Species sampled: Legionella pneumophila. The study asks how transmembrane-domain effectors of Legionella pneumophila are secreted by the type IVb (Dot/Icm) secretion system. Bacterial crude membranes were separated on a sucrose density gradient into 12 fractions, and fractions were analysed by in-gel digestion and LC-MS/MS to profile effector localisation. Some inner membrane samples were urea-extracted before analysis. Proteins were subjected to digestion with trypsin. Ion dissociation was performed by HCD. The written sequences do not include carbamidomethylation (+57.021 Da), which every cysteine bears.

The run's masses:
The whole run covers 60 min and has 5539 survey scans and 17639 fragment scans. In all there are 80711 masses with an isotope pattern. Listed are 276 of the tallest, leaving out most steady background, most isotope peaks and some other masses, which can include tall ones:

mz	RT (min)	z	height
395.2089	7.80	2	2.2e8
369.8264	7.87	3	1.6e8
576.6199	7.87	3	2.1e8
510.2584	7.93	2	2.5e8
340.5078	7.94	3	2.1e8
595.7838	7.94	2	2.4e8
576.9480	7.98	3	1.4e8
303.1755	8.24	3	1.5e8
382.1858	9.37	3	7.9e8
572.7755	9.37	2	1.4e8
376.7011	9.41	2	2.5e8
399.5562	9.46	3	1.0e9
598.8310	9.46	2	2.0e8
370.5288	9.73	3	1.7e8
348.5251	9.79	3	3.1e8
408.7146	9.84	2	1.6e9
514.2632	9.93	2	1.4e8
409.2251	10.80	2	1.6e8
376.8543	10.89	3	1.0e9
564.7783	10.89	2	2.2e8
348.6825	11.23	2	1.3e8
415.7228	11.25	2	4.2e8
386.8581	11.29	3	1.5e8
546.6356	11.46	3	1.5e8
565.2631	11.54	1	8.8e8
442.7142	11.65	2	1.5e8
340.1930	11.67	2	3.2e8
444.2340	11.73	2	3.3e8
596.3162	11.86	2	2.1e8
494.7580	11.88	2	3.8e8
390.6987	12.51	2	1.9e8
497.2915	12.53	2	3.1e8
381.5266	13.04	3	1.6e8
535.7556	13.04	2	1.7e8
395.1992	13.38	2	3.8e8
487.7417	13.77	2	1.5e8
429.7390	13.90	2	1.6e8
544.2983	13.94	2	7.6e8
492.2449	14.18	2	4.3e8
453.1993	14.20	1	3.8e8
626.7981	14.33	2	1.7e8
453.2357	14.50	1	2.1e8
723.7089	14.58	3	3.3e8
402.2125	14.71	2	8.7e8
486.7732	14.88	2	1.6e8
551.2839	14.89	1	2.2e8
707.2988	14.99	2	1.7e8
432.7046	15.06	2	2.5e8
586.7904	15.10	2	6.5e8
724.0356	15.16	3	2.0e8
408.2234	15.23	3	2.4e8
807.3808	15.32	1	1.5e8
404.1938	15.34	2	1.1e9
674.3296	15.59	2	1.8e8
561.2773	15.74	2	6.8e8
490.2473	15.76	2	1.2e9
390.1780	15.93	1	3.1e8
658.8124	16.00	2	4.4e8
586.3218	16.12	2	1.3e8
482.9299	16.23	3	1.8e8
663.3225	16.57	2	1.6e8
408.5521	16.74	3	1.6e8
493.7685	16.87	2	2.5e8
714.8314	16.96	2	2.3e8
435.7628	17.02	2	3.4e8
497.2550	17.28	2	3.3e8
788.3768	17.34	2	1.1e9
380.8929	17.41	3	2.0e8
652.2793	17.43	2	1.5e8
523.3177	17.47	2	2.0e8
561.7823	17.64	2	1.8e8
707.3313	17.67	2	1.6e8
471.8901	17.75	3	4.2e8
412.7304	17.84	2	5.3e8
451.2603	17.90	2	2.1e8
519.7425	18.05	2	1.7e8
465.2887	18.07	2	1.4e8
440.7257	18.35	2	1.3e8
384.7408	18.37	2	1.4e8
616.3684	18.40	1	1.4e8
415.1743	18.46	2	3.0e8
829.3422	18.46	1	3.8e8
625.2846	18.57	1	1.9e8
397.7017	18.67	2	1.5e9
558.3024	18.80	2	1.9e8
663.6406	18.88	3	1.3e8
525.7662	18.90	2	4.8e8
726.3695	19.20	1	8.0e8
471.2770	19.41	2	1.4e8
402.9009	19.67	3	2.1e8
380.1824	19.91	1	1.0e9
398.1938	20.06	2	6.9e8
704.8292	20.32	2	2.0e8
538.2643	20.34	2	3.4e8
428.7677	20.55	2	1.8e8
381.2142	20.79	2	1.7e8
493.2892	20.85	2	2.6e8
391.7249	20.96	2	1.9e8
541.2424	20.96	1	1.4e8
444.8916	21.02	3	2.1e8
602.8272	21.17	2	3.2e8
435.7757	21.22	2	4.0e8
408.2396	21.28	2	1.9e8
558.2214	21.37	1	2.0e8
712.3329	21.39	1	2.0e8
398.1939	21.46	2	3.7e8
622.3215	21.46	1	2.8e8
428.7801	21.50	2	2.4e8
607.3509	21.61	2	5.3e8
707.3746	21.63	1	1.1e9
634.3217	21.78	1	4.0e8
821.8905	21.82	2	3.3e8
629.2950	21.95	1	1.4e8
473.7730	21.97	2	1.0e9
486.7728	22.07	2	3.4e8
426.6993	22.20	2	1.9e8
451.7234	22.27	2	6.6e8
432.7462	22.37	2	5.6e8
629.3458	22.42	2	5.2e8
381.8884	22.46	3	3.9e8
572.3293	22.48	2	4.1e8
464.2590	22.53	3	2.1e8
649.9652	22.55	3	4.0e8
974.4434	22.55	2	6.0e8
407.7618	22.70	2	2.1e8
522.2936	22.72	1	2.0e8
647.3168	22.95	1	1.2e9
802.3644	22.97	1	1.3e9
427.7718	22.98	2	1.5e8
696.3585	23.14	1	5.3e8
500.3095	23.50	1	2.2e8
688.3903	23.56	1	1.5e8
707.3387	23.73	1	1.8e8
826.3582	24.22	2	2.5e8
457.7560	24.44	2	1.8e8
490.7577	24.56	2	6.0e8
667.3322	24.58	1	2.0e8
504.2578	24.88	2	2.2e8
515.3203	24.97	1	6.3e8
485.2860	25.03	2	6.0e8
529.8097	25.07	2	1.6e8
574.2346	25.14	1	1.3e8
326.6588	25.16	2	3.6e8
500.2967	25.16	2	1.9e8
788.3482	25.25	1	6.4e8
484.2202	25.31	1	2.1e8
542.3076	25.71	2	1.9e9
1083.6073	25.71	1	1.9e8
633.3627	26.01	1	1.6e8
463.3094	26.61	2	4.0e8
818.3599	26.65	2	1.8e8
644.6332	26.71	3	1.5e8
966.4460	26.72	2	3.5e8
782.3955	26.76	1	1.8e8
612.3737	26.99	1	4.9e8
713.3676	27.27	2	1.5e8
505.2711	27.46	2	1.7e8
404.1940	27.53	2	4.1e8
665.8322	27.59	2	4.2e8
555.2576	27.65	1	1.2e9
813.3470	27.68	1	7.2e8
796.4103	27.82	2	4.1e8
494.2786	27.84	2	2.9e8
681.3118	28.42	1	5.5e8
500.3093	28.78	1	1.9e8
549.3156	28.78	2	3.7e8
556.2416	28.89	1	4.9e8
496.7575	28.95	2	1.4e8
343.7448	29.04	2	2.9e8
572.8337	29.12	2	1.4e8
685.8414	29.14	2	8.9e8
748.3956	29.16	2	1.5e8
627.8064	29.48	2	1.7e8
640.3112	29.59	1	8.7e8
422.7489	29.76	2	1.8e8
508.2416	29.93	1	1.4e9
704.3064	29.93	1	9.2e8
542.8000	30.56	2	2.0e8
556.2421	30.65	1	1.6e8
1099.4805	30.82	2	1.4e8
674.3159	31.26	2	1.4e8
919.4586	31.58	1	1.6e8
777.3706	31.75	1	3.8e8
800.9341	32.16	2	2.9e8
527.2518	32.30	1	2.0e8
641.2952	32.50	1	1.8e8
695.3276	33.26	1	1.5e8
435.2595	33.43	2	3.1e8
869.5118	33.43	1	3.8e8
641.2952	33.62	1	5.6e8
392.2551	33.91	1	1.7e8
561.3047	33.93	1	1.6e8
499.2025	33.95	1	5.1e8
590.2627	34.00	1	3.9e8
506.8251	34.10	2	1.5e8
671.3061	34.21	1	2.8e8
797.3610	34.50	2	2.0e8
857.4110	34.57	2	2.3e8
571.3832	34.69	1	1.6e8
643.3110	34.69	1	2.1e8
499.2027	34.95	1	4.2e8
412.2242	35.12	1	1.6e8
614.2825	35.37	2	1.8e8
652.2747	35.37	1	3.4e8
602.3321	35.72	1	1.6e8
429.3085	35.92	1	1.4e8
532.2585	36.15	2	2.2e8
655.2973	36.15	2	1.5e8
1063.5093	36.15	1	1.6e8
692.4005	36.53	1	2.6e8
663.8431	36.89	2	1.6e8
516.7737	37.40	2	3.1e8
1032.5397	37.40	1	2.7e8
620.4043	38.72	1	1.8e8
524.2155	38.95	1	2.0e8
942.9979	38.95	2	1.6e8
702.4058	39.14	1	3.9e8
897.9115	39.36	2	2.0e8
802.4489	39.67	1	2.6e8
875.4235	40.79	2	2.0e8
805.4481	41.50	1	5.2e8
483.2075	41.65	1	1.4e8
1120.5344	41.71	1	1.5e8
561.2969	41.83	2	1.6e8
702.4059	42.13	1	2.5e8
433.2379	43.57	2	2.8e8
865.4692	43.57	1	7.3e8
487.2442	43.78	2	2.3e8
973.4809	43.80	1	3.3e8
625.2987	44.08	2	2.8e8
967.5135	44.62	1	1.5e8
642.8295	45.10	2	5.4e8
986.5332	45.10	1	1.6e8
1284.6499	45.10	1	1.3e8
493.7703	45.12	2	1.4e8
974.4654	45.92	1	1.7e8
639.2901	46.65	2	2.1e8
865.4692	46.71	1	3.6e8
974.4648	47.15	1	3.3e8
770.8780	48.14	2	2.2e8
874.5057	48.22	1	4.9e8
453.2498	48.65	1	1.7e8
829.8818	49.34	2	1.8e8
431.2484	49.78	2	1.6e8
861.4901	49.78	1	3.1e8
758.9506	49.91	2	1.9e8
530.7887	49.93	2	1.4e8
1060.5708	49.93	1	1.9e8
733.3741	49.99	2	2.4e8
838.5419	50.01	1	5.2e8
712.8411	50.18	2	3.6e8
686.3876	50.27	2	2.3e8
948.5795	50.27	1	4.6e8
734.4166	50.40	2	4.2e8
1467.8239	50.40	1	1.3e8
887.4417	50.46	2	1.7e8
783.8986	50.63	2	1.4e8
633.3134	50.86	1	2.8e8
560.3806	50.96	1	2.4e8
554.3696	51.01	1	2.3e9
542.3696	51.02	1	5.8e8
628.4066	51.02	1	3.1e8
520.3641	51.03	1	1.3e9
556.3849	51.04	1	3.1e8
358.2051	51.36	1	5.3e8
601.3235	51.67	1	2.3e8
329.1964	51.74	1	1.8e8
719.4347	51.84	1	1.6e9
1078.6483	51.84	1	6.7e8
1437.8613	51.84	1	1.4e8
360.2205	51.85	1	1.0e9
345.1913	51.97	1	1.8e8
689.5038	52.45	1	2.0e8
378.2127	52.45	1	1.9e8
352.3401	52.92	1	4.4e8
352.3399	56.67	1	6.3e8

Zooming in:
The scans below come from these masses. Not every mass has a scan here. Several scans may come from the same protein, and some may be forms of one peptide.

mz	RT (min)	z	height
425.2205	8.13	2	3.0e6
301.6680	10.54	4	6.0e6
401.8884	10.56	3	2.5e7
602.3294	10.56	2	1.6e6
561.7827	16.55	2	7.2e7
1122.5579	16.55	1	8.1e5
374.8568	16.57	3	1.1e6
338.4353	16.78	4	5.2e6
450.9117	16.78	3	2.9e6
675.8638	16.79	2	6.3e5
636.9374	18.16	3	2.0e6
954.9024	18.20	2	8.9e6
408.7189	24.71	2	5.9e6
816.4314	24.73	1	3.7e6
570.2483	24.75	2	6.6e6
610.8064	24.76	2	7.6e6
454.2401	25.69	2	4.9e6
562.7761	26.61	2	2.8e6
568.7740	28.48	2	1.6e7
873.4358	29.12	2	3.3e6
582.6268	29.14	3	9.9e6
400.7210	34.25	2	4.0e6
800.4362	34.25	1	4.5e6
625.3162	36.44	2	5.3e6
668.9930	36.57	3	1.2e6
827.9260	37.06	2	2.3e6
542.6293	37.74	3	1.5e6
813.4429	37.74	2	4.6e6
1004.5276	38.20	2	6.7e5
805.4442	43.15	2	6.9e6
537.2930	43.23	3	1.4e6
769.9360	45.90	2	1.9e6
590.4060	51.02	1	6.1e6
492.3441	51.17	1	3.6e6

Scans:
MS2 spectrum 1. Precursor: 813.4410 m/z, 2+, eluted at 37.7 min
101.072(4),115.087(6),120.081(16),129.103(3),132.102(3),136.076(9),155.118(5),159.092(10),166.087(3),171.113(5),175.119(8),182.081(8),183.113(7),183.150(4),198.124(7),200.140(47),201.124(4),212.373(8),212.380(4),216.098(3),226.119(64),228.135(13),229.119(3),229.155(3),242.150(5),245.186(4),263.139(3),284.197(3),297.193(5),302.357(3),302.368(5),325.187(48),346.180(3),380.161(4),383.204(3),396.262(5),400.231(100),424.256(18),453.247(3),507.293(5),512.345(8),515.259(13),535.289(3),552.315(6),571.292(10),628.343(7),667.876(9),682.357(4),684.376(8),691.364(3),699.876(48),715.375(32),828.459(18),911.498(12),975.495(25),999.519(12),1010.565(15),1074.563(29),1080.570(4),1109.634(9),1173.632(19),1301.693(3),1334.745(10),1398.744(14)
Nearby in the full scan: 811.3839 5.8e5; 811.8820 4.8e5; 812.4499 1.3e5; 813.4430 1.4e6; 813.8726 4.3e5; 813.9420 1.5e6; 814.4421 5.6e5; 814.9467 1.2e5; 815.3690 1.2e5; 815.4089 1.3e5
Possible identities:
1. NLPQVVM(ox)ISIDPQR, high
Peak labels:
101.072	imm. Q
175.119	y1
183.113	int. IS-18
198.124	int. PQ-28
200.140	a2
201.124	int. IS
226.119	int. PQ
228.135	b2
229.119	int. ID
297.193	a3
325.187	b3
346.180	int. VVM(ox)
383.204	y3-17
400.231	y3
424.256	int. PQVV
453.247	b4
515.259	y4
535.289	b5-17
552.315	b5
571.292	int. PQVVM(ox)
628.343	y5
667.876	y12-64^2
684.376	int. PQVVM(ox)I
691.364	y12-17^2
699.876	y12^2
715.375	y6
828.459	y7
911.498	b8
975.495	y8
1010.565	y9-64
1074.563	y9
1109.634	y10-64
1173.632	y10
1301.693	y11
1334.745	y12-64
1398.744	y12

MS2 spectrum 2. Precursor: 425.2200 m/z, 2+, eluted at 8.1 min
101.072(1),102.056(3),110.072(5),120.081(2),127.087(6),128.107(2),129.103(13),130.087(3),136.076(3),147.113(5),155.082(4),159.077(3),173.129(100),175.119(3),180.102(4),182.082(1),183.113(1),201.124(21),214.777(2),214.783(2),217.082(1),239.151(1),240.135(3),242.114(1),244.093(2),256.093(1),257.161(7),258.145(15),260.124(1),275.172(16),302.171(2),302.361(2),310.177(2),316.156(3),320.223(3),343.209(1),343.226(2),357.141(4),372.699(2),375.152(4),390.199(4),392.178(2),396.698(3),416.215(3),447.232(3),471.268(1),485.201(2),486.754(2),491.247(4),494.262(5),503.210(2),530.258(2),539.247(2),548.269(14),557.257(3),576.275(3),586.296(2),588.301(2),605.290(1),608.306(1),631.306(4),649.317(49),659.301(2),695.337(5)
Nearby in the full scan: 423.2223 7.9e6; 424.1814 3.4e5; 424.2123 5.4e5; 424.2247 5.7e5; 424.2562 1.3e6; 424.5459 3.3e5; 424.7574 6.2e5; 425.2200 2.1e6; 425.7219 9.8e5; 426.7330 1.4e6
Possible identities:
1. SLTGTDQK, high
Peak labels:
101.072	imm. Q
129.103	y1-18
130.087	y1-17
147.113	y1
159.077	int. TG
173.129	a2
183.113	b2-18
201.124	b2
217.082	int. TD
242.114	int. TGT-18
244.093	int. DQ
257.161	y2-18
258.145	y2-17
260.124	int. TGT
275.172	y2
302.171	b3
316.156	y6-18^2
372.699	y7-18^2
375.152	int. TGTD
390.199	y3
416.215	p-18^2
491.247	y4
530.258	y5-18
548.269	y5
557.257	b6-18
631.306	y6-18
649.317	y6

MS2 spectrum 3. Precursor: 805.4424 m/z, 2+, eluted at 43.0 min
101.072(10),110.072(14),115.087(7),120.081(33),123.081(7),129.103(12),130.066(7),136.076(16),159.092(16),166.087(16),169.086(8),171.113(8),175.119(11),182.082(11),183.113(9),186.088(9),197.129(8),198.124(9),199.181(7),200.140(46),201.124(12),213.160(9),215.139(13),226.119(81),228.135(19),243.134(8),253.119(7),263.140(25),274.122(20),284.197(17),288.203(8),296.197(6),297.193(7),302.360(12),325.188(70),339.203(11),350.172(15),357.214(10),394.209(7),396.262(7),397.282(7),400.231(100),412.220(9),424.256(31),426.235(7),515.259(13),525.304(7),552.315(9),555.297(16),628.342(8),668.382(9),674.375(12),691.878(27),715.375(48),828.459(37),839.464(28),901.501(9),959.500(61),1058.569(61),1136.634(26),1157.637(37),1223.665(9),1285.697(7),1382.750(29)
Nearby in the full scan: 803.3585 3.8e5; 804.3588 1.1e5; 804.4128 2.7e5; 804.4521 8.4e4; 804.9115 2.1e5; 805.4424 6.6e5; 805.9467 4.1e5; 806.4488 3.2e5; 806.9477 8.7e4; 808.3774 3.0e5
Relative to scan 1, the neutral mass is about 16.00 Da lighter. The peaks in common include scan 1's b3, b5, y1, y3, y4, y5, y6 and y7. Moved by the same mass: that scan's y8 to 959.500, y9 to 1058.569, y10 to 1157.637, y11 to 1285.697, y12 to 1382.750.
Possible identities:
1. NLPQVVMISIDPQR, high
Peak labels:
101.072	imm. Q
175.119	y1
183.113	int. IS-18
198.124	int. PQ-28
200.140	a2
201.124	int. IS
226.119	int. PQ
228.135	b2
297.193	a3
325.188	b3
339.203	int. LPQ
400.231	y3
424.256	int. PQVV
515.259	y4
552.315	b5
555.297	int. PQVVM
628.342	y5
668.382	int. PQVVMI
691.878	y12^2
715.375	y6
828.459	y7
959.500	y8
1058.569	y9
1157.637	y10
1285.697	y11
1382.750	y12

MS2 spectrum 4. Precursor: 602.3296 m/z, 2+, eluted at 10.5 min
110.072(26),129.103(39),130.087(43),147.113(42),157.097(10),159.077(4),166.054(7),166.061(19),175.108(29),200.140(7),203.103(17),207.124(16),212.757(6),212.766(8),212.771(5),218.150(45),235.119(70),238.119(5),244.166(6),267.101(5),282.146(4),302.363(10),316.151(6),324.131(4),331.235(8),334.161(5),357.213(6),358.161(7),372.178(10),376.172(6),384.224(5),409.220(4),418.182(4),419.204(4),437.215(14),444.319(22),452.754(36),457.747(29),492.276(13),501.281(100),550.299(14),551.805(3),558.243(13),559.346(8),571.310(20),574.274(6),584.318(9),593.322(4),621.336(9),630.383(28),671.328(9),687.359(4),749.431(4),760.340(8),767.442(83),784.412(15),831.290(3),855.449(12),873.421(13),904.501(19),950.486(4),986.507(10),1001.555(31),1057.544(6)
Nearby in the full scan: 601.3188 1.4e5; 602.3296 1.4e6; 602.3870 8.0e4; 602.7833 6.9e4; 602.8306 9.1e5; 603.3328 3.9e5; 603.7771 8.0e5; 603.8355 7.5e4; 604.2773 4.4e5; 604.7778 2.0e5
Possible identities:
1. TTPHHADLLAK, high
Peak labels:
110.072	imm. H
129.103	y1-18
130.087	y1-17
147.113	y1
175.108	a2
200.140	y2-18
203.103	b2
207.124	int. PH-28
218.150	y2
235.119	int. PH
282.146	b3-18
324.131	int. HAD
331.235	y3
372.178	int. PHH
384.224	y7^2
409.220	a4
419.204	b4-18
437.215	b4
444.319	y4
452.754	y8^2
492.276	y9-18^2
501.281	y9^2
551.805	y10^2
558.243	int. PHHAD
559.346	y5
574.274	b5
593.322	p-18^2
630.383	y6
671.328	int. PHHADL
749.431	y7-18
760.340	b7
767.442	y7
873.421	b8
904.501	y8
986.507	b9
1001.555	y9
1057.544	b10

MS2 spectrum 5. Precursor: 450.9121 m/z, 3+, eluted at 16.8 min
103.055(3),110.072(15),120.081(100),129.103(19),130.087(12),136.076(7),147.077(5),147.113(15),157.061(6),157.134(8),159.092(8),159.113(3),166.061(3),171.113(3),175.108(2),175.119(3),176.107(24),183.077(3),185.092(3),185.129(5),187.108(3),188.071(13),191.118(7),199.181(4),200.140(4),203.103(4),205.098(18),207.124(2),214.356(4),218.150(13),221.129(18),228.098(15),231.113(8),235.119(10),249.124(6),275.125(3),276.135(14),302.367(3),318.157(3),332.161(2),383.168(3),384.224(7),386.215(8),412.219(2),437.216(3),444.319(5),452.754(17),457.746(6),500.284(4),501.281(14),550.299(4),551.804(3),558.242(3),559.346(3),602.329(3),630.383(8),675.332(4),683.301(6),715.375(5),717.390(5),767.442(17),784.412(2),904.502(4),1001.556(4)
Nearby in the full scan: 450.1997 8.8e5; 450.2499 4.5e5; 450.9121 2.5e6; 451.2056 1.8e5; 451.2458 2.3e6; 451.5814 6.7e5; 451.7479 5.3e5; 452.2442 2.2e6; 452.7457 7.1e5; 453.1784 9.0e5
Compared with scan 4, the neutral mass is about 147.07 Da heavier. Recurring here: that scan's y6, y7, y7^2, y8, y8^2, y9, y9^2 and y10^2.
Possible identities:
1. FTTPHHADLLAK, high
Peak labels:
110.072	imm. H
120.081	imm. F
129.103	y1-18
130.087	y1-17
147.113	y1
157.134	int. LA-28
175.108	int. TT-28
185.092	int. TT-18
185.129	int. LA
200.140	y2-18
203.103	int. TT
207.124	int. PH-28
218.150	y2
221.129	a2
231.113	b2-18
235.119	int. PH
249.124	b2
275.125	int. HH
332.161	b3-18
384.224	y7^2
437.216	int. TTPH
444.319	y4
452.754	y8^2
501.281	y9^2
551.804	y10^2
558.242	int. PHHAD
559.346	y5
602.329	y11^2
630.383	y6
767.442	y7
904.502	y8
1001.556	y9

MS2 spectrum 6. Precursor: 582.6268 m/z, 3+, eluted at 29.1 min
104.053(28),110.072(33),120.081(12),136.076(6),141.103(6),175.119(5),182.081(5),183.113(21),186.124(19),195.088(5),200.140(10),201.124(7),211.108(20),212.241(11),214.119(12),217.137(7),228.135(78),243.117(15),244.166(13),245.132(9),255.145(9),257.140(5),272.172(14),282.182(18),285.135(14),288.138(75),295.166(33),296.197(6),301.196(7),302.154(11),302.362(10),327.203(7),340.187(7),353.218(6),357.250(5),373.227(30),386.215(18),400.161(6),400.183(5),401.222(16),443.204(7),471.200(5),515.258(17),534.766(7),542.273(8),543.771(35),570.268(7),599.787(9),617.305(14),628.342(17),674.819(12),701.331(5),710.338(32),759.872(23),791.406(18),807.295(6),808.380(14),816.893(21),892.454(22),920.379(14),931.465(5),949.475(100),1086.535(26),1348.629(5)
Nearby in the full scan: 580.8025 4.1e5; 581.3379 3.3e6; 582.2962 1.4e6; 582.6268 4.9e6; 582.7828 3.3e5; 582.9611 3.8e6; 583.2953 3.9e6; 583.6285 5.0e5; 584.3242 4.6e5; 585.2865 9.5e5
Possible identities:
1. INVADFHGTYLENPR, high
Peak labels:
110.072	imm. H
120.081	imm. F
136.076	imm. Y
175.119	y1
186.124	int. NV-28
195.088	int. HG
200.140	a2
211.108	b2-17
214.119	int. NV
228.135	b2
255.145	y2-17
257.140	int. FH-28
272.172	y2
285.135	int. FH
327.203	b3
386.215	y3
400.161	int. DFH
400.183	int. NVAD
443.204	int. FHGT
471.200	int. ADFH
515.258	y4
534.766	y9-18^2
543.771	y9^2
617.305	y10^2
628.342	y5
674.819	y11^2
701.331	y12-18^2
710.338	y12^2
759.872	y13^2
791.406	y6
808.380	y14-17^2
816.893	y14^2
892.454	y7
931.465	y8-18
949.475	y8
1086.535	y9
1348.629	y11

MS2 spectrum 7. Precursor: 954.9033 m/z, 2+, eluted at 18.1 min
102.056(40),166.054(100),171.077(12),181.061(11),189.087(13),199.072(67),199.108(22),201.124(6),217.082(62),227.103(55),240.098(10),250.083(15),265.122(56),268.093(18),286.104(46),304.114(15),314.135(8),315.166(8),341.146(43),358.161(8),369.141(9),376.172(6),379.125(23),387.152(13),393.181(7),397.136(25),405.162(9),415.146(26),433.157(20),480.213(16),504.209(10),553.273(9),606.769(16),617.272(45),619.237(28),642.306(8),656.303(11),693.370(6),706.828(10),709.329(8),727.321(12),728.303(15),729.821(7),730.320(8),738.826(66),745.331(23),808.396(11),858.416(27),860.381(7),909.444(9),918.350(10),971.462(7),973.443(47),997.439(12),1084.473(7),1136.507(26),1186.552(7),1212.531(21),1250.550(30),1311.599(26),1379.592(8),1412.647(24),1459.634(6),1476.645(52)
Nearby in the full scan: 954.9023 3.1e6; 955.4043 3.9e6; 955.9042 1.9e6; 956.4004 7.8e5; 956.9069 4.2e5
Possible identities:
1. ESSEPENYDIQHSGAVM(ox), high
Peak labels:
102.056	a1
166.054	y1
189.087	a2
199.072	b2-18
199.108	int. EP-28
201.124	y2-64
217.082	b2
227.103	int. EP
265.122	y2
286.104	b3-18
304.114	b3
314.135	int. SEP
315.166	int. SGAV
341.146	int. PEN
393.181	y4
405.162	a4
415.146	b4-18
433.157	b4
480.213	y5
504.209	int. PENY
553.273	y6-64
617.272	y6
619.237	int. PENYD
706.828	y13-64^2
727.321	y7-18
728.303	y7-17
729.821	y13-18^2
730.320	y13-17^2
738.826	y13^2
745.331	y7
858.416	y8
909.444	y9-64
918.350	b8-18
973.443	y9
1136.507	y10
1186.552	y11-64
1250.550	y11
1379.592	y12
1412.647	y13-64
1476.645	y13

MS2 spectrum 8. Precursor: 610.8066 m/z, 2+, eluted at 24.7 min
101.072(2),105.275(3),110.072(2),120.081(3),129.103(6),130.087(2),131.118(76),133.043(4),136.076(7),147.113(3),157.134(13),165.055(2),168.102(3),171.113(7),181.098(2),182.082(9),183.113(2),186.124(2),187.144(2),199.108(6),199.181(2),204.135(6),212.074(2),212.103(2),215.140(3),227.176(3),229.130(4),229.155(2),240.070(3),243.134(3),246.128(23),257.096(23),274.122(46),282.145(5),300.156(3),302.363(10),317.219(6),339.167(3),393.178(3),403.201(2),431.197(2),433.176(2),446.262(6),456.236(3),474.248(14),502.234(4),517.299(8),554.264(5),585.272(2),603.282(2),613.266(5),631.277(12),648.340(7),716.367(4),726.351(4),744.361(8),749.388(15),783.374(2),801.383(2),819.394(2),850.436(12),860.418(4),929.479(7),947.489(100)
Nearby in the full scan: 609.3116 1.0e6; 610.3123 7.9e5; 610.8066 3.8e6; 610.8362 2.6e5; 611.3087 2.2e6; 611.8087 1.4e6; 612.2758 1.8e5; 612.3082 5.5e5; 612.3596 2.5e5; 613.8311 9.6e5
Possible identities:
1. LCPTTMAELGK, high
Peak labels:
129.103	y1-18
130.087	y1-17
133.043	imm. C(cam)
147.113	y1
171.113	int. LG
181.098	int. PT-18
186.124	y2-18
199.108	int. PT
204.135	y2
215.140	int. EL-28
243.134	int. EL
246.128	a2
274.122	b2
282.145	int. PTT-18
300.156	int. PTT
317.219	y3
431.197	int. PTTM
433.176	int. TMAE
446.262	y4
474.248	y9^2
502.234	int. PTTMA
517.299	y5
554.264	y10^2
631.277	int. PTTMAE
648.340	y6
749.388	y7
850.436	y8
929.479	y9-18
947.489	y9

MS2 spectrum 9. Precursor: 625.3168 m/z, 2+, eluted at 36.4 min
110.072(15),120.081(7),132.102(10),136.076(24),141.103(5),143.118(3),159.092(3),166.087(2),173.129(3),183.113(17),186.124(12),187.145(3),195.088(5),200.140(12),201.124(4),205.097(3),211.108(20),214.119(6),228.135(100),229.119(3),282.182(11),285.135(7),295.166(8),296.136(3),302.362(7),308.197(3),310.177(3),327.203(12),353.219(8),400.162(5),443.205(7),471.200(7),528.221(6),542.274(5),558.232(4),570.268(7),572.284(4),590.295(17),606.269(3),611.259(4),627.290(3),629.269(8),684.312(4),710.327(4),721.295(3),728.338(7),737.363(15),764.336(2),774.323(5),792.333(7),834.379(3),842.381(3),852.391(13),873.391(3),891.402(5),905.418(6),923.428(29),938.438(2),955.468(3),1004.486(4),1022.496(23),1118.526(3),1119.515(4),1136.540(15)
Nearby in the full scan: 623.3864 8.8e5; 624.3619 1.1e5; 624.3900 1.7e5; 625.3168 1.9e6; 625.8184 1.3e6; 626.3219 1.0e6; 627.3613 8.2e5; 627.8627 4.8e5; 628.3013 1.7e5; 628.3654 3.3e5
Compared with scan 6, this peptide measures about 496.24 Da lighter. Recurring here: that scan's b2 and b3. Shifted by that mass: that scan's y5 to 132.102 (y1 here), y6 to 295.166 (y2 here), y9 to 590.295 (y5 here), y11 to 852.391 (y7 here).
Possible identities:
1. INVADFHGTYL, high
Peak labels:
110.072	imm. H
120.081	imm. F
132.102	y1
136.076	imm. Y
186.124	int. NV-28
195.088	int. HG
200.140	a2
211.108	b2-17
214.119	int. NV
228.135	b2
285.135	int. FH
295.166	y2
296.136	int. HGT
310.177	b3-17
327.203	b3
400.162	int. DFH
443.205	int. FHGT
471.200	int. ADFH
572.284	y5-18
590.295	y5
737.363	y6
834.379	y7-18
852.391	y7
905.418	y8-18
923.428	y8
938.438	b9-17
955.468	b9
1004.486	y9-18
1022.496	y9
1118.526	b10
1119.515	y10-17
1136.540	y10

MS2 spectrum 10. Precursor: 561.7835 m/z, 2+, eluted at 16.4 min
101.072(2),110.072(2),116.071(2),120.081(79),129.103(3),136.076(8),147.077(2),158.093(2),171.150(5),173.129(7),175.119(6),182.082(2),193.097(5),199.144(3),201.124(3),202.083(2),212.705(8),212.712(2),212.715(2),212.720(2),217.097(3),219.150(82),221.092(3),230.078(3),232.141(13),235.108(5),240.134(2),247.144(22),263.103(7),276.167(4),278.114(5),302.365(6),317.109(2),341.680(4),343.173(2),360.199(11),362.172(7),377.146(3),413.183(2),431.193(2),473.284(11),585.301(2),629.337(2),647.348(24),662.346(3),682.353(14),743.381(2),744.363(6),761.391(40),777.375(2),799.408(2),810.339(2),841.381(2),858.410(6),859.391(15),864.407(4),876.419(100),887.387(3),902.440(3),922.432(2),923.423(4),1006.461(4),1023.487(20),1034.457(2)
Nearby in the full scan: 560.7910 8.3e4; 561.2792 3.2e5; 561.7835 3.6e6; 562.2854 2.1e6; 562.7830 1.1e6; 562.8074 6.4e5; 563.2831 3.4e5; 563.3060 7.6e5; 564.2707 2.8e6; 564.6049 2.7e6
Possible identities:
1. VFDNSSLQGR, high
Peak labels:
101.072	imm. Q
120.081	imm. F
158.093	y1-17
173.129	int. SL-28
175.119	y1
201.124	int. SL
202.083	int. NS
219.150	a2
230.078	int. DN
232.141	y2
235.108	int. FD-28
247.144	b2
263.103	int. FD
317.109	int. DNS
343.173	y3-17
360.199	y3
362.172	b3
377.146	int. FDN
473.284	y4
629.337	y6-18
647.348	y6
743.381	y7-18
744.363	y7-17
761.391	y7
858.410	y8-18
859.391	y8-17
876.419	y8
1006.461	y9-17
1023.487	y9

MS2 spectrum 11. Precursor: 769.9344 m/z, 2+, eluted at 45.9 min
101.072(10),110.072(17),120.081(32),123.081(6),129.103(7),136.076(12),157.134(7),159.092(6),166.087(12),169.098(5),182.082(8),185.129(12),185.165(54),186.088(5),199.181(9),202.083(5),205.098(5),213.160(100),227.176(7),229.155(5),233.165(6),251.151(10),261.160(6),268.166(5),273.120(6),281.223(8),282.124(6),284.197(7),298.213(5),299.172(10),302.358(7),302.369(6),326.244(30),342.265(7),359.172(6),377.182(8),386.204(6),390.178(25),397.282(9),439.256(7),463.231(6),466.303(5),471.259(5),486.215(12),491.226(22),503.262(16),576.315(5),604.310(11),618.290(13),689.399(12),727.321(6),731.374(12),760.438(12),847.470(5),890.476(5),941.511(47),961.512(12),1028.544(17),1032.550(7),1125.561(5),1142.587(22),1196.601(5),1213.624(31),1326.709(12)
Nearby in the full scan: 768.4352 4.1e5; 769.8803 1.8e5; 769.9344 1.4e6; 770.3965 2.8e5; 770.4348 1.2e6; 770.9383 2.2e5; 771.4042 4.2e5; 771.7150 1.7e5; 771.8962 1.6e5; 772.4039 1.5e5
Possible identities:
1. VLIANSPILDLHAY, high
Peak labels:
110.072	imm. H
136.076	imm. Y
157.134	int. IA-28
182.082	y1
185.129	int. IA
185.165	a2
186.088	int. AN
199.181	int. LI-28
202.083	int. NS
213.160	b2
227.176	int. LI
251.151	int. LH
273.120	int. ANS
298.213	int. LIA
299.172	int. IAN
326.244	b3
386.204	int. IANS
390.178	y3
397.282	b4
439.256	int. PILD
471.259	y8^2
503.262	y4
618.290	y5
689.399	int. PILDLH
731.374	y6
941.511	y8
1028.544	y9
1125.561	y10-17
1142.587	y10
1196.601	y11-17
1213.624	y11
1326.709	y12

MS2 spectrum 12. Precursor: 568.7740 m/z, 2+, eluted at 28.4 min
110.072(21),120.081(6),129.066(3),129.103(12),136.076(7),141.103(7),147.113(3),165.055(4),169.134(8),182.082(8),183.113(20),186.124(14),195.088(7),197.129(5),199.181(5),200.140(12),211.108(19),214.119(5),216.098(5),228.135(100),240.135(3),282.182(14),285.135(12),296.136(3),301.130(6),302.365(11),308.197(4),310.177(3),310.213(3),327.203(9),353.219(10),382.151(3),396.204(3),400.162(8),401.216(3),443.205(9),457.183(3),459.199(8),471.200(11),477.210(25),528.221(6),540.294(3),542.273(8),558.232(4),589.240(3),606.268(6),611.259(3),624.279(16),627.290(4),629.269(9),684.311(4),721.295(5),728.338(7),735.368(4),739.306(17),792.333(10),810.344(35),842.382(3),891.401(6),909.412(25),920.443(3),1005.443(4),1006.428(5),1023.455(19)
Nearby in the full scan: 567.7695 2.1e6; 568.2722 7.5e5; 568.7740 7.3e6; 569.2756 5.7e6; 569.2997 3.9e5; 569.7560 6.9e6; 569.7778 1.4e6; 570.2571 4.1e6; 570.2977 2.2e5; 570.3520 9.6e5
Against scan 9, this peptide measures about 113.09 Da lighter. The peaks in common include scan 9's b2 and b3. Shifted by that mass: that scan's y2 to 182.082 (y1 here), y5 to 477.210 (y4 here), y6 to 624.279 (y5 here), y7 to 739.306 (y6 here), y8 to 810.344 (y7 here).
Possible identities:
1. INVADFHGTY, high
Peak labels:
110.072	imm. H
120.081	imm. F
136.076	imm. Y
182.082	y1
186.124	int. NV-28
195.088	int. HG
200.140	a2
211.108	b2-17
214.119	int. NV
228.135	b2
285.135	int. FH
296.136	int. HGT
310.177	b3-17
327.203	b3
400.162	int. DFH
443.205	int. FHGT
457.183	int. DFHG
459.199	y4-18
471.200	int. ADFH
477.210	y4
606.268	y5-18
624.279	y5
721.295	y6-18
739.306	y6
792.333	y7-18
810.344	y7
891.401	y8-18
909.412	y8
1005.443	y9-18
1006.428	y9-17
1023.455	y9

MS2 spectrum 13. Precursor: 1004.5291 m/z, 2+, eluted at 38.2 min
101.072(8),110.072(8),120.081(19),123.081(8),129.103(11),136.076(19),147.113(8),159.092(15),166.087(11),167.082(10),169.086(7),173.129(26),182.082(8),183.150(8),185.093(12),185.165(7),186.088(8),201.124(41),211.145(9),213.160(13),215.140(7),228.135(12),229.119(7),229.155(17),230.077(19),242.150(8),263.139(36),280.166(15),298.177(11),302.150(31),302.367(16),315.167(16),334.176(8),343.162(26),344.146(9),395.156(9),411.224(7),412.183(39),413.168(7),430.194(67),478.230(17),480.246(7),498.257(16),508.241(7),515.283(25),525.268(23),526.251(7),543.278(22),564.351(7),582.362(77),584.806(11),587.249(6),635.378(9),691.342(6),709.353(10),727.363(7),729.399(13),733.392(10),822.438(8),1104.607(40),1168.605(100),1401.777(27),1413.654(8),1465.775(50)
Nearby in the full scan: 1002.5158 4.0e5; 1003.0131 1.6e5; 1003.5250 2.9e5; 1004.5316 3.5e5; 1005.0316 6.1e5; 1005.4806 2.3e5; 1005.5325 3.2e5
Possible identities:
1. SINDLPSIPNEVM(ox)PPQLK, high
Peak labels:
101.072	imm. Q
129.103	y1-18
147.113	y1
167.082	int. PS-18
173.129	a2
183.150	int. LP-28
185.093	int. PS
201.124	b2
211.145	int. LP
228.135	int. IN
229.119	int. DL
230.077	int. ND
242.150	int. QL
280.166	int. LPS-18
298.177	int. LPS
315.167	b3
343.162	int. IND
412.183	b4-18
413.168	b4-17
430.194	b4
515.283	a5
525.268	b5-18
526.251	b5-17
543.278	b5
582.362	y5
584.806	y10^2
587.249	int. PNEVM(ox)
709.353	b7-18
727.363	b7
729.399	y6
733.392	y13^2
822.438	b8-18
1104.607	y10-64
1168.605	y10
1401.777	y13-64
1465.775	y13

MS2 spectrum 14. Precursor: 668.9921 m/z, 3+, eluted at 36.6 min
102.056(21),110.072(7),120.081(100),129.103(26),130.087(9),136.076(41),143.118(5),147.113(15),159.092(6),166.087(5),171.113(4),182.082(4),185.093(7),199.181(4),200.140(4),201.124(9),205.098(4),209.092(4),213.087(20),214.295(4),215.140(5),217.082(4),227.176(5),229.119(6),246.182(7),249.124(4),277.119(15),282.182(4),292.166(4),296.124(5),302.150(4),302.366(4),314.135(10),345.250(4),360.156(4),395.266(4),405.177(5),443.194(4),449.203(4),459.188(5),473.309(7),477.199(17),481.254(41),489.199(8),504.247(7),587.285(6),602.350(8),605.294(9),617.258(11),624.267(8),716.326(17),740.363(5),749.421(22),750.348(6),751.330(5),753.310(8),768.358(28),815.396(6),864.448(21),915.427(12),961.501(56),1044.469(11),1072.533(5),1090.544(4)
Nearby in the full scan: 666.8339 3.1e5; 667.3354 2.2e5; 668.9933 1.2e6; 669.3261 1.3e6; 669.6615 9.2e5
Possible identities:
1. KYPDTYFEPDFEQVVK, high
Peak labels:
102.056	imm. E
120.081	imm. F
129.103	y1-18
130.087	y1-17
136.076	imm. Y
147.113	y1
185.093	int. PD-28
213.087	int. PD
217.082	int. DT
246.182	y2
249.124	int. FE-28
277.119	int. FE
292.166	b2
296.124	int. PDT-18
314.135	int. PDT
345.250	y3
360.156	int. PDF
405.177	int. FEQ
473.309	y4
477.199	int. YPDT
481.254	y8^2
489.199	int. FEPD
504.247	b4
587.285	b5-18
602.350	y5
605.294	b5
617.258	int. PDFEQ
624.267	int. PDTYF
716.326	int. PDFEQV
740.363	a6
749.421	y6
750.348	b6-18
751.330	b6-17
753.310	int. PDTYFE
768.358	b6
864.448	y7
915.427	b7
961.501	y8
1044.469	b8
1072.533	y9-18
1090.544	y9

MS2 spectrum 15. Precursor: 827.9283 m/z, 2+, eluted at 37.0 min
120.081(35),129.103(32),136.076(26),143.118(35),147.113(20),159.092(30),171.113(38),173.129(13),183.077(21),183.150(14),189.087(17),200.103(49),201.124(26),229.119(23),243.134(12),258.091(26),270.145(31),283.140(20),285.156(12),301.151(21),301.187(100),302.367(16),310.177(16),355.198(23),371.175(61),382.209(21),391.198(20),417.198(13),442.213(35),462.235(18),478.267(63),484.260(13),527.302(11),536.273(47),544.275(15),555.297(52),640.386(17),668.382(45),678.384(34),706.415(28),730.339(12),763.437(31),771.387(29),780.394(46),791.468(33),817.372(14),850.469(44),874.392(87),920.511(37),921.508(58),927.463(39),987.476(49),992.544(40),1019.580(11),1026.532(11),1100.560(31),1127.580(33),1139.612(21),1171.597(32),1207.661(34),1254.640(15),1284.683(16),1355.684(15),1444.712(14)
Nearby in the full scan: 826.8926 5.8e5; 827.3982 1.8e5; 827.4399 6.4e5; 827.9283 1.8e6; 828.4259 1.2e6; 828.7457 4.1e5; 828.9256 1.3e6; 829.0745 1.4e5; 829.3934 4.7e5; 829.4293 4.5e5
Possible identities:
1. IPCLALLGSGEGGEPGK, high
Peak labels:
129.103	y1-18
147.113	y1
183.150	a2
301.187	y3
371.175	b3
442.213	int. PCLA
484.260	b4
527.302	a5
544.275	y6
555.297	b5
640.386	a6
668.382	b6
730.339	y8
771.387	y16^2
817.372	y9
874.392	y10
987.476	y11
1100.560	y12
1171.597	y13
1284.683	y14
1444.712	y15

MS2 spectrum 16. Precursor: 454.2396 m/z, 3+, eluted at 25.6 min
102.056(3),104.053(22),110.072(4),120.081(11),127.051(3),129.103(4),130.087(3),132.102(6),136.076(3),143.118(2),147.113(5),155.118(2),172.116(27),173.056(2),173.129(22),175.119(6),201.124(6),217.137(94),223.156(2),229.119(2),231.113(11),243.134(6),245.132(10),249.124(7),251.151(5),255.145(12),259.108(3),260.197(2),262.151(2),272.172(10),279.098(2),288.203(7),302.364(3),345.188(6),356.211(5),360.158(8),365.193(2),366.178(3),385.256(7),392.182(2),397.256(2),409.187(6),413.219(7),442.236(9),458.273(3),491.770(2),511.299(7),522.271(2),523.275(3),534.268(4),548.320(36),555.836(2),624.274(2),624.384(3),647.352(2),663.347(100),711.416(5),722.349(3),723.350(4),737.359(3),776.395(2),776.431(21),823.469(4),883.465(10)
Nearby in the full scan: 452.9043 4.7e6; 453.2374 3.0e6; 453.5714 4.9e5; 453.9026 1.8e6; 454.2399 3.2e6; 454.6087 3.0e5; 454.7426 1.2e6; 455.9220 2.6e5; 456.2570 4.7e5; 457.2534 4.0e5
Possible identities:
1. EFTVGDSLNHIK isolated at M+1, high
Peak labels:
102.056	a1
110.072	imm. H
120.081	imm. F
129.103	y1-18
130.087	y1-17
147.113	y1
249.124	a2
259.108	b2-18
260.197	y2
356.211	y6^2
360.158	b3-18
397.256	y3
442.236	y8^2
491.770	y9^2
511.299	y4
624.384	y5
711.416	y6
883.465	y8

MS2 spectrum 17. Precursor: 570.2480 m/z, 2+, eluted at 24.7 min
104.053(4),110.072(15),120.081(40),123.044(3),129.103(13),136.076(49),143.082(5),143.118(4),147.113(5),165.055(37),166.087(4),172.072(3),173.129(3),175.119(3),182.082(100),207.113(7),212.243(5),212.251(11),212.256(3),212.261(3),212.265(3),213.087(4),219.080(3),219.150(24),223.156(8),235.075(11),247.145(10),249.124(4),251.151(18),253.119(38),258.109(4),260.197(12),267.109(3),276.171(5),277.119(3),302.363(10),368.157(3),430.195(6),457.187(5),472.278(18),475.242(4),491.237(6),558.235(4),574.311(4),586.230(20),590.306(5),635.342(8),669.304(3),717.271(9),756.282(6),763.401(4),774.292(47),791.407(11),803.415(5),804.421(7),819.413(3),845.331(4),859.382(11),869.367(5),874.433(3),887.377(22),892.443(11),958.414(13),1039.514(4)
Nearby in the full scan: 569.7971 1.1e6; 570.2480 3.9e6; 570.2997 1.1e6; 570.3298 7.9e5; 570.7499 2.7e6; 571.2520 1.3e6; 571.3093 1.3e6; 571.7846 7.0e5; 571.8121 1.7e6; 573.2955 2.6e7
Possible identities:
1. SMTHEMGIAY, high
Peak labels:
104.053	imm. M
110.072	imm. H
136.076	imm. Y
182.082	y1
219.080	b2
253.119	y2
267.109	int. HE
368.157	int. THE
457.187	b4
558.235	a5
586.230	b5
717.271	b6
756.282	b7-18
774.292	b7
859.382	a8
869.367	b8-18
887.377	b8
958.414	b9

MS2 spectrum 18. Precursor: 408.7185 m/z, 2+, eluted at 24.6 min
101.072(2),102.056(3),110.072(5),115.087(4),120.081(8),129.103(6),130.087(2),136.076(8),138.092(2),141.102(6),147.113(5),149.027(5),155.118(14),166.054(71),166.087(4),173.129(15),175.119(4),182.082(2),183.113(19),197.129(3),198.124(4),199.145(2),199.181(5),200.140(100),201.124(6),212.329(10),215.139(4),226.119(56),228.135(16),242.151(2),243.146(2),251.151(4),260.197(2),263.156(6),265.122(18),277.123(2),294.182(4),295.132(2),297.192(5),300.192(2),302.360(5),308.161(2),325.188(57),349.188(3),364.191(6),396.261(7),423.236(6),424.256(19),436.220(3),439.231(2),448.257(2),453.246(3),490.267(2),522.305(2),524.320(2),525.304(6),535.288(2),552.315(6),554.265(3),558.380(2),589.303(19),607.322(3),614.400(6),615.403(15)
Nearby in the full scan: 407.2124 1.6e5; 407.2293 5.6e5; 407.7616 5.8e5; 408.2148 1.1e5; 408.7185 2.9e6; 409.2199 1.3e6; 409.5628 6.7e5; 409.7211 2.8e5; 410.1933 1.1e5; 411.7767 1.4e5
Relative to scan 1, this peptide measures about 809.45 Da lighter. Recurring here: scan 1's b2, b3, b4 and b5. Moved by the same mass: scan 1's y8 to 166.054 (y1 here), y9 to 265.122 (y2 here), y10 to 364.191 (y3 here), y12 to 589.303 (y5 here).
Possible identities:
1. NLPQVVM(ox), high
Peak labels:
101.072	imm. Q
102.056	y1-64
166.054	y1
198.124	int. PQ-28
199.145	int. VV
200.140	a2
201.124	y2-64
226.119	int. PQ
228.135	b2
265.122	y2
297.192	a3
300.192	y3-64
308.161	b3-17
325.188	b3
364.191	y3
424.256	int. PQVV
436.220	b4-17
453.246	b4
524.320	a5
525.304	y5-64
535.288	b5-17
552.315	b5
589.303	y5

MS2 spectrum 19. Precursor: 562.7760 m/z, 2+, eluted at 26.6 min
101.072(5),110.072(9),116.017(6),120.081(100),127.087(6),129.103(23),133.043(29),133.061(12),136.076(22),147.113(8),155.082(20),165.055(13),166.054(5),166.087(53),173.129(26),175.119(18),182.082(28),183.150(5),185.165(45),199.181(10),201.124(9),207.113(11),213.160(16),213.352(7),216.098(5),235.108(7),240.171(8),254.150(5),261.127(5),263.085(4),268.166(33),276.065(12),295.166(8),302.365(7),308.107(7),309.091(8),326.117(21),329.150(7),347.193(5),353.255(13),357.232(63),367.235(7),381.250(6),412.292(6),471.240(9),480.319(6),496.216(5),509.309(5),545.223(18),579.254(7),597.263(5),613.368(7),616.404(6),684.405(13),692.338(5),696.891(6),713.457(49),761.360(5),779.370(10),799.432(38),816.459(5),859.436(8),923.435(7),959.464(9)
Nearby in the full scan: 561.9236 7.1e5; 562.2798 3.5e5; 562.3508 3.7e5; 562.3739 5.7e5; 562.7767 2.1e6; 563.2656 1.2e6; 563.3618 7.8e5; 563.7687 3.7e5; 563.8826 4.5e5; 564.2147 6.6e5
Possible identities:
1. KLGLNSADCF, high
Peak labels:
120.081	imm. F
133.043	imm. C(cam)
166.087	y1
308.107	y2-18
326.117	y2
412.292	b4
509.309	b5-17
613.368	b6
684.405	b7
799.432	b8
959.464	b9

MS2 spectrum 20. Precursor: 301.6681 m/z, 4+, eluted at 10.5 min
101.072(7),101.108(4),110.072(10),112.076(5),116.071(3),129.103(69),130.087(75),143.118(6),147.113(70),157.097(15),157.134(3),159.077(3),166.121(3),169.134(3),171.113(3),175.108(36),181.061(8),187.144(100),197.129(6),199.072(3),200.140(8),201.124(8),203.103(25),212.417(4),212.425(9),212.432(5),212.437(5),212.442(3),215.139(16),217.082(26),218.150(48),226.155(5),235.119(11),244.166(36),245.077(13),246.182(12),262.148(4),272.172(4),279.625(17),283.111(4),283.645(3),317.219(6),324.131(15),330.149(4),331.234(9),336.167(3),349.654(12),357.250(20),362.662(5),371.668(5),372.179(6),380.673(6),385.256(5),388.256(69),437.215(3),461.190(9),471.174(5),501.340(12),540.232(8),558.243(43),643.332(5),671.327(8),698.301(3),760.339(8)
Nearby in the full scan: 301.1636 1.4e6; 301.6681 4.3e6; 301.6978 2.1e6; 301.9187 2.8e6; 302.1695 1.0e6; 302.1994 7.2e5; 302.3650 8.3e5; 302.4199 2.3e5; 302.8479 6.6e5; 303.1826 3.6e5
Same neutral mass as scan 4, at another charge and at about the same time. Shared peaks include that scan's b2, b4, b7, y1, y2 and y3.
Possible identities:
1. TTPHHADLLAK, high
Peak labels:
101.108	imm. K
110.072	imm. H
129.103	y1-18
130.087	y1-17
147.113	y1
166.121	y3^2
175.108	a2
200.140	y2-18
201.124	y2-17
203.103	b2
218.150	y2
324.131	int. HAD
331.234	y3
336.167	int. TPH
371.668	b7-18^2
372.179	int. PHH
380.673	b7^2
437.215	b4
461.190	int. HHAD
558.243	int. PHHAD
671.327	int. PHHADL
760.339	b7

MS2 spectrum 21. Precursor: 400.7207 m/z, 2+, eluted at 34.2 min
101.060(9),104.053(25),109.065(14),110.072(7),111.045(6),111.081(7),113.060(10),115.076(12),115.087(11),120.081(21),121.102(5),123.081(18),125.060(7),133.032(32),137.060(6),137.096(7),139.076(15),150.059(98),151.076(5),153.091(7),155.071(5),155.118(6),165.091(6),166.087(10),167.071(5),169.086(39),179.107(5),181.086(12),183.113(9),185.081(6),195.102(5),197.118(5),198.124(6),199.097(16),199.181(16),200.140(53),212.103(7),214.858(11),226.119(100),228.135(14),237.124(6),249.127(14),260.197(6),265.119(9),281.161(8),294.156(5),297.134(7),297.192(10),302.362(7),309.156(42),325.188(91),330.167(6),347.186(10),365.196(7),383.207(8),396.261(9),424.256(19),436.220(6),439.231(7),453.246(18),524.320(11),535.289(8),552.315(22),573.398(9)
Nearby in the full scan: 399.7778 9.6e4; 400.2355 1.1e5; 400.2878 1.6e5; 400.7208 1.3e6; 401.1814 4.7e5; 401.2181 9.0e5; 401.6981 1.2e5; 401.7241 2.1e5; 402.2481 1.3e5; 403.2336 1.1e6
Against scan 18, the neutral mass is about 16.00 Da lighter. Shared peaks include that scan's b2, b3, b4 and b5. Moved by the same mass: scan 18's y1 to 150.059, y2 to 249.127.
Possible identities:
1. NLPQVVM, fairly high
Peak labels:
104.053	imm. M
150.059	y1
200.140	a2
228.135	b2
249.127	y2
297.192	a3
325.188	b3
424.256	int. PQVV
436.220	b4-17
453.246	b4
524.320	a5
535.289	b5-17
552.315	b5

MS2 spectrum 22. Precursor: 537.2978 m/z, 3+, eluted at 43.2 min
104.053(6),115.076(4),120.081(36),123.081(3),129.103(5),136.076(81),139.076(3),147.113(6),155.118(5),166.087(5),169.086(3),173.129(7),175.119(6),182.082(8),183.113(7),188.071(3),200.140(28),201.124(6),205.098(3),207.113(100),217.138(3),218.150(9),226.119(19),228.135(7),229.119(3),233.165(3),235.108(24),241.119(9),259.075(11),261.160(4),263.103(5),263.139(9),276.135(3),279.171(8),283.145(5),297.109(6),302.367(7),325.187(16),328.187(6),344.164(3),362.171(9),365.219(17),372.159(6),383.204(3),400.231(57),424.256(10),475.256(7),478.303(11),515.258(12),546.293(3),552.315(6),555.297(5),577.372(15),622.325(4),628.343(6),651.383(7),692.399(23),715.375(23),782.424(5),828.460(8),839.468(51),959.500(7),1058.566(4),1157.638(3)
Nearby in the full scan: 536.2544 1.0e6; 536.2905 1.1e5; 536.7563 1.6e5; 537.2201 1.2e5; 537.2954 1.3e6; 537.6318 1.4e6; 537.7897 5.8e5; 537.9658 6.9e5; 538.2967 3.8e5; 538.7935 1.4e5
Same neutral mass as scan 3, in a different charge state and at about the same time. Recurring here: that scan's y3, y4, y5, y6, y7, y8, y9 and y10.
Possible identities:
1. NLPQVVMISIDPQR, high
Peak labels:
104.053	imm. M
175.119	y1
200.140	a2
228.135	b2
325.187	b3
383.204	y3-17
400.231	y3
424.256	int. PQVV
515.258	y4
552.315	b5
555.297	int. PQVVM
628.343	y5
651.383	b6
715.375	y6
782.424	b7
828.460	y7
959.500	y8
1058.566	y9
1157.638	y10

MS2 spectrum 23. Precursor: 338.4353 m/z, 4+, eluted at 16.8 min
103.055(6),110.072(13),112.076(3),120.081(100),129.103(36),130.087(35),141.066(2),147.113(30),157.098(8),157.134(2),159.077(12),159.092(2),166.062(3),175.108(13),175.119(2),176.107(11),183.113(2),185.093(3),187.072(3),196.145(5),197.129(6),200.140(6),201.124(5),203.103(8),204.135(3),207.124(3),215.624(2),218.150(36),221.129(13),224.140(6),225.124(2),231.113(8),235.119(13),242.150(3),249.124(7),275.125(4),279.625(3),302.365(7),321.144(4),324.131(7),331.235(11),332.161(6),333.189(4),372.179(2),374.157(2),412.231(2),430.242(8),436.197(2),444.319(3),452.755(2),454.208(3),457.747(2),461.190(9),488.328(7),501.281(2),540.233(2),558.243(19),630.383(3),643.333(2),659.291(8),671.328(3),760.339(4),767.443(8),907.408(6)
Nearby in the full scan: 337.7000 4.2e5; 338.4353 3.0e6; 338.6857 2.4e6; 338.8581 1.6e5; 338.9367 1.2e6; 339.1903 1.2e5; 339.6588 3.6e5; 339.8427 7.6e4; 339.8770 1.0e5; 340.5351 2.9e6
Same neutral mass as scan 5, in a different charge state and at about the same time. The peaks in common include that scan's b2, y1, y2, y4, y6, y7, y8^2 and y9^2.
Possible identities:
1. FTTPHHADLLAK, high
Peak labels:
110.072	imm. H
120.081	imm. F
129.103	y1-18
130.087	y1-17
147.113	y1
159.077	int. AD-28
175.108	int. TT-28
185.093	int. TT-18
187.072	int. AD
200.140	y2-18
201.124	y2-17
203.103	int. TT
207.124	int. PH-28
218.150	y2
221.129	a2
231.113	b2-18
235.119	int. PH
249.124	b2
275.125	int. HH
324.131	int. HAD
331.235	y3
332.161	b3-18
372.179	int. PHH
444.319	y4
452.755	y8^2
454.208	b8^2
461.190	int. HHAD
501.281	y9^2
558.243	int. PHHAD
630.383	y6
671.328	int. PHHADL
767.443	y7
907.408	b8

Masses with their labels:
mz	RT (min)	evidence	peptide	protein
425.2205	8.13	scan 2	SLTGTDQK	SCO family protein (A0A129L5N8)
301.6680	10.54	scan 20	TTPHHADLLAK	SCO family protein (A0A129L5N8)
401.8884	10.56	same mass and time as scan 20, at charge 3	TTPHHADLLAK	SCO family protein (A0A129L5N8)
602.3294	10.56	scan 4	TTPHHADLLAK	SCO family protein (A0A129L5N8)
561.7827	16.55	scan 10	VFDNSSLQGR	SCO family protein (A0A129L5N8)
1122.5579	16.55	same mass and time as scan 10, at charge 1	VFDNSSLQGR	SCO family protein (A0A129L5N8)
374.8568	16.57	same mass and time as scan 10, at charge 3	VFDNSSLQGR	SCO family protein (A0A129L5N8)
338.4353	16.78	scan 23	FTTPHHADLLAK	SCO family protein (A0A129L5N8)
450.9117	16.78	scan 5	FTTPHHADLLAK	SCO family protein (A0A129L5N8)
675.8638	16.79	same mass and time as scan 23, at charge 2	FTTPHHADLLAK	SCO family protein (A0A129L5N8)
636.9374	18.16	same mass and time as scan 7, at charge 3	ESSEPENYDIQHSGAVM(ox)	SCO family protein (A0A129L5N8)
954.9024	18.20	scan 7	ESSEPENYDIQHSGAVM(ox)	SCO family protein (A0A129L5N8)
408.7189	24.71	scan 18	NLPQVVM(ox)	SCO family protein (A0A129L5N8)
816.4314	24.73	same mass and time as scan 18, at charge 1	NLPQVVM(ox)	SCO family protein (A0A129L5N8)
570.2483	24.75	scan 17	SMTHEMGIAY	SCO family protein (A0A129L5N8)
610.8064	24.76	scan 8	LCPTTMAELGK	SCO family protein (A0A129L5N8)
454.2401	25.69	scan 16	EFTVGDSLNHIK isolated at M+1	Alpha/beta hydrolase (A0AAN5PKK8)
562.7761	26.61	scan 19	KLGLNSADCF	Alpha/beta hydrolase (A0AAN5PKK8)
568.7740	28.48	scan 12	INVADFHGTY	SCO family protein (A0A129L5N8)
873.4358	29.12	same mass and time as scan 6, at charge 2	INVADFHGTYLENPR	SCO family protein (A0A129L5N8)
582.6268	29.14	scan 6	INVADFHGTYLENPR	SCO family protein (A0A129L5N8)
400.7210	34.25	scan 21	NLPQVVM	SCO family protein (A0A129L5N8)
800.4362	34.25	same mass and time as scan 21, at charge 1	NLPQVVM	SCO family protein (A0A129L5N8)
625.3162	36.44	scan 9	INVADFHGTYL	SCO family protein (A0A129L5N8)
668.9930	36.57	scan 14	KYPDTYFEPDFEQVVK	Alpha/beta hydrolase (A0AAN5PKK8)
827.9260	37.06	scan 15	IPCLALLGSGEGGEPGK	Alpha/beta hydrolase (A0AAN5PKK8)
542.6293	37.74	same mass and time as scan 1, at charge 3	NLPQVVM(ox)ISIDPQR	SCO family protein (A0A129L5N8)
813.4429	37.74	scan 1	NLPQVVM(ox)ISIDPQR	SCO family protein (A0A129L5N8)
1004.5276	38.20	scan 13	SINDLPSIPNEVM(ox)PPQLK	Alpha/beta hydrolase (A0AAN5PKK8)
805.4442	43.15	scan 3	NLPQVVMISIDPQR	SCO family protein (A0A129L5N8)
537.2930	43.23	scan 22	NLPQVVMISIDPQR	SCO family protein (A0A129L5N8)
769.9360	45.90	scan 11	VLIANSPILDLHAY	Alpha/beta hydrolase (A0AAN5PKK8)
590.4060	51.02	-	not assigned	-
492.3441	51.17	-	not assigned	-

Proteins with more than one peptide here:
- Scans 1, 2, 3, 4, 5, 6, 7, 8, 9, 10, 12, 17, 18, 20, 21, 22 and 23: 12 peptides of SCO family protein (JBK99_08200, A0A129L5N8). These scans cover residues 36-50, 56-73, 87-97, 109-122, 151-160, 167-183 and 195-206 of its 213 residues.
- Scans 11, 13, 14, 15, 16 and 19: 6 peptides of Alpha/beta hydrolase (JBJ86_10725, A0AAN5PKK8). These scans cover residues 109-118, 200-215, 256-269, 288-305 and 329-357 of its 402 residues.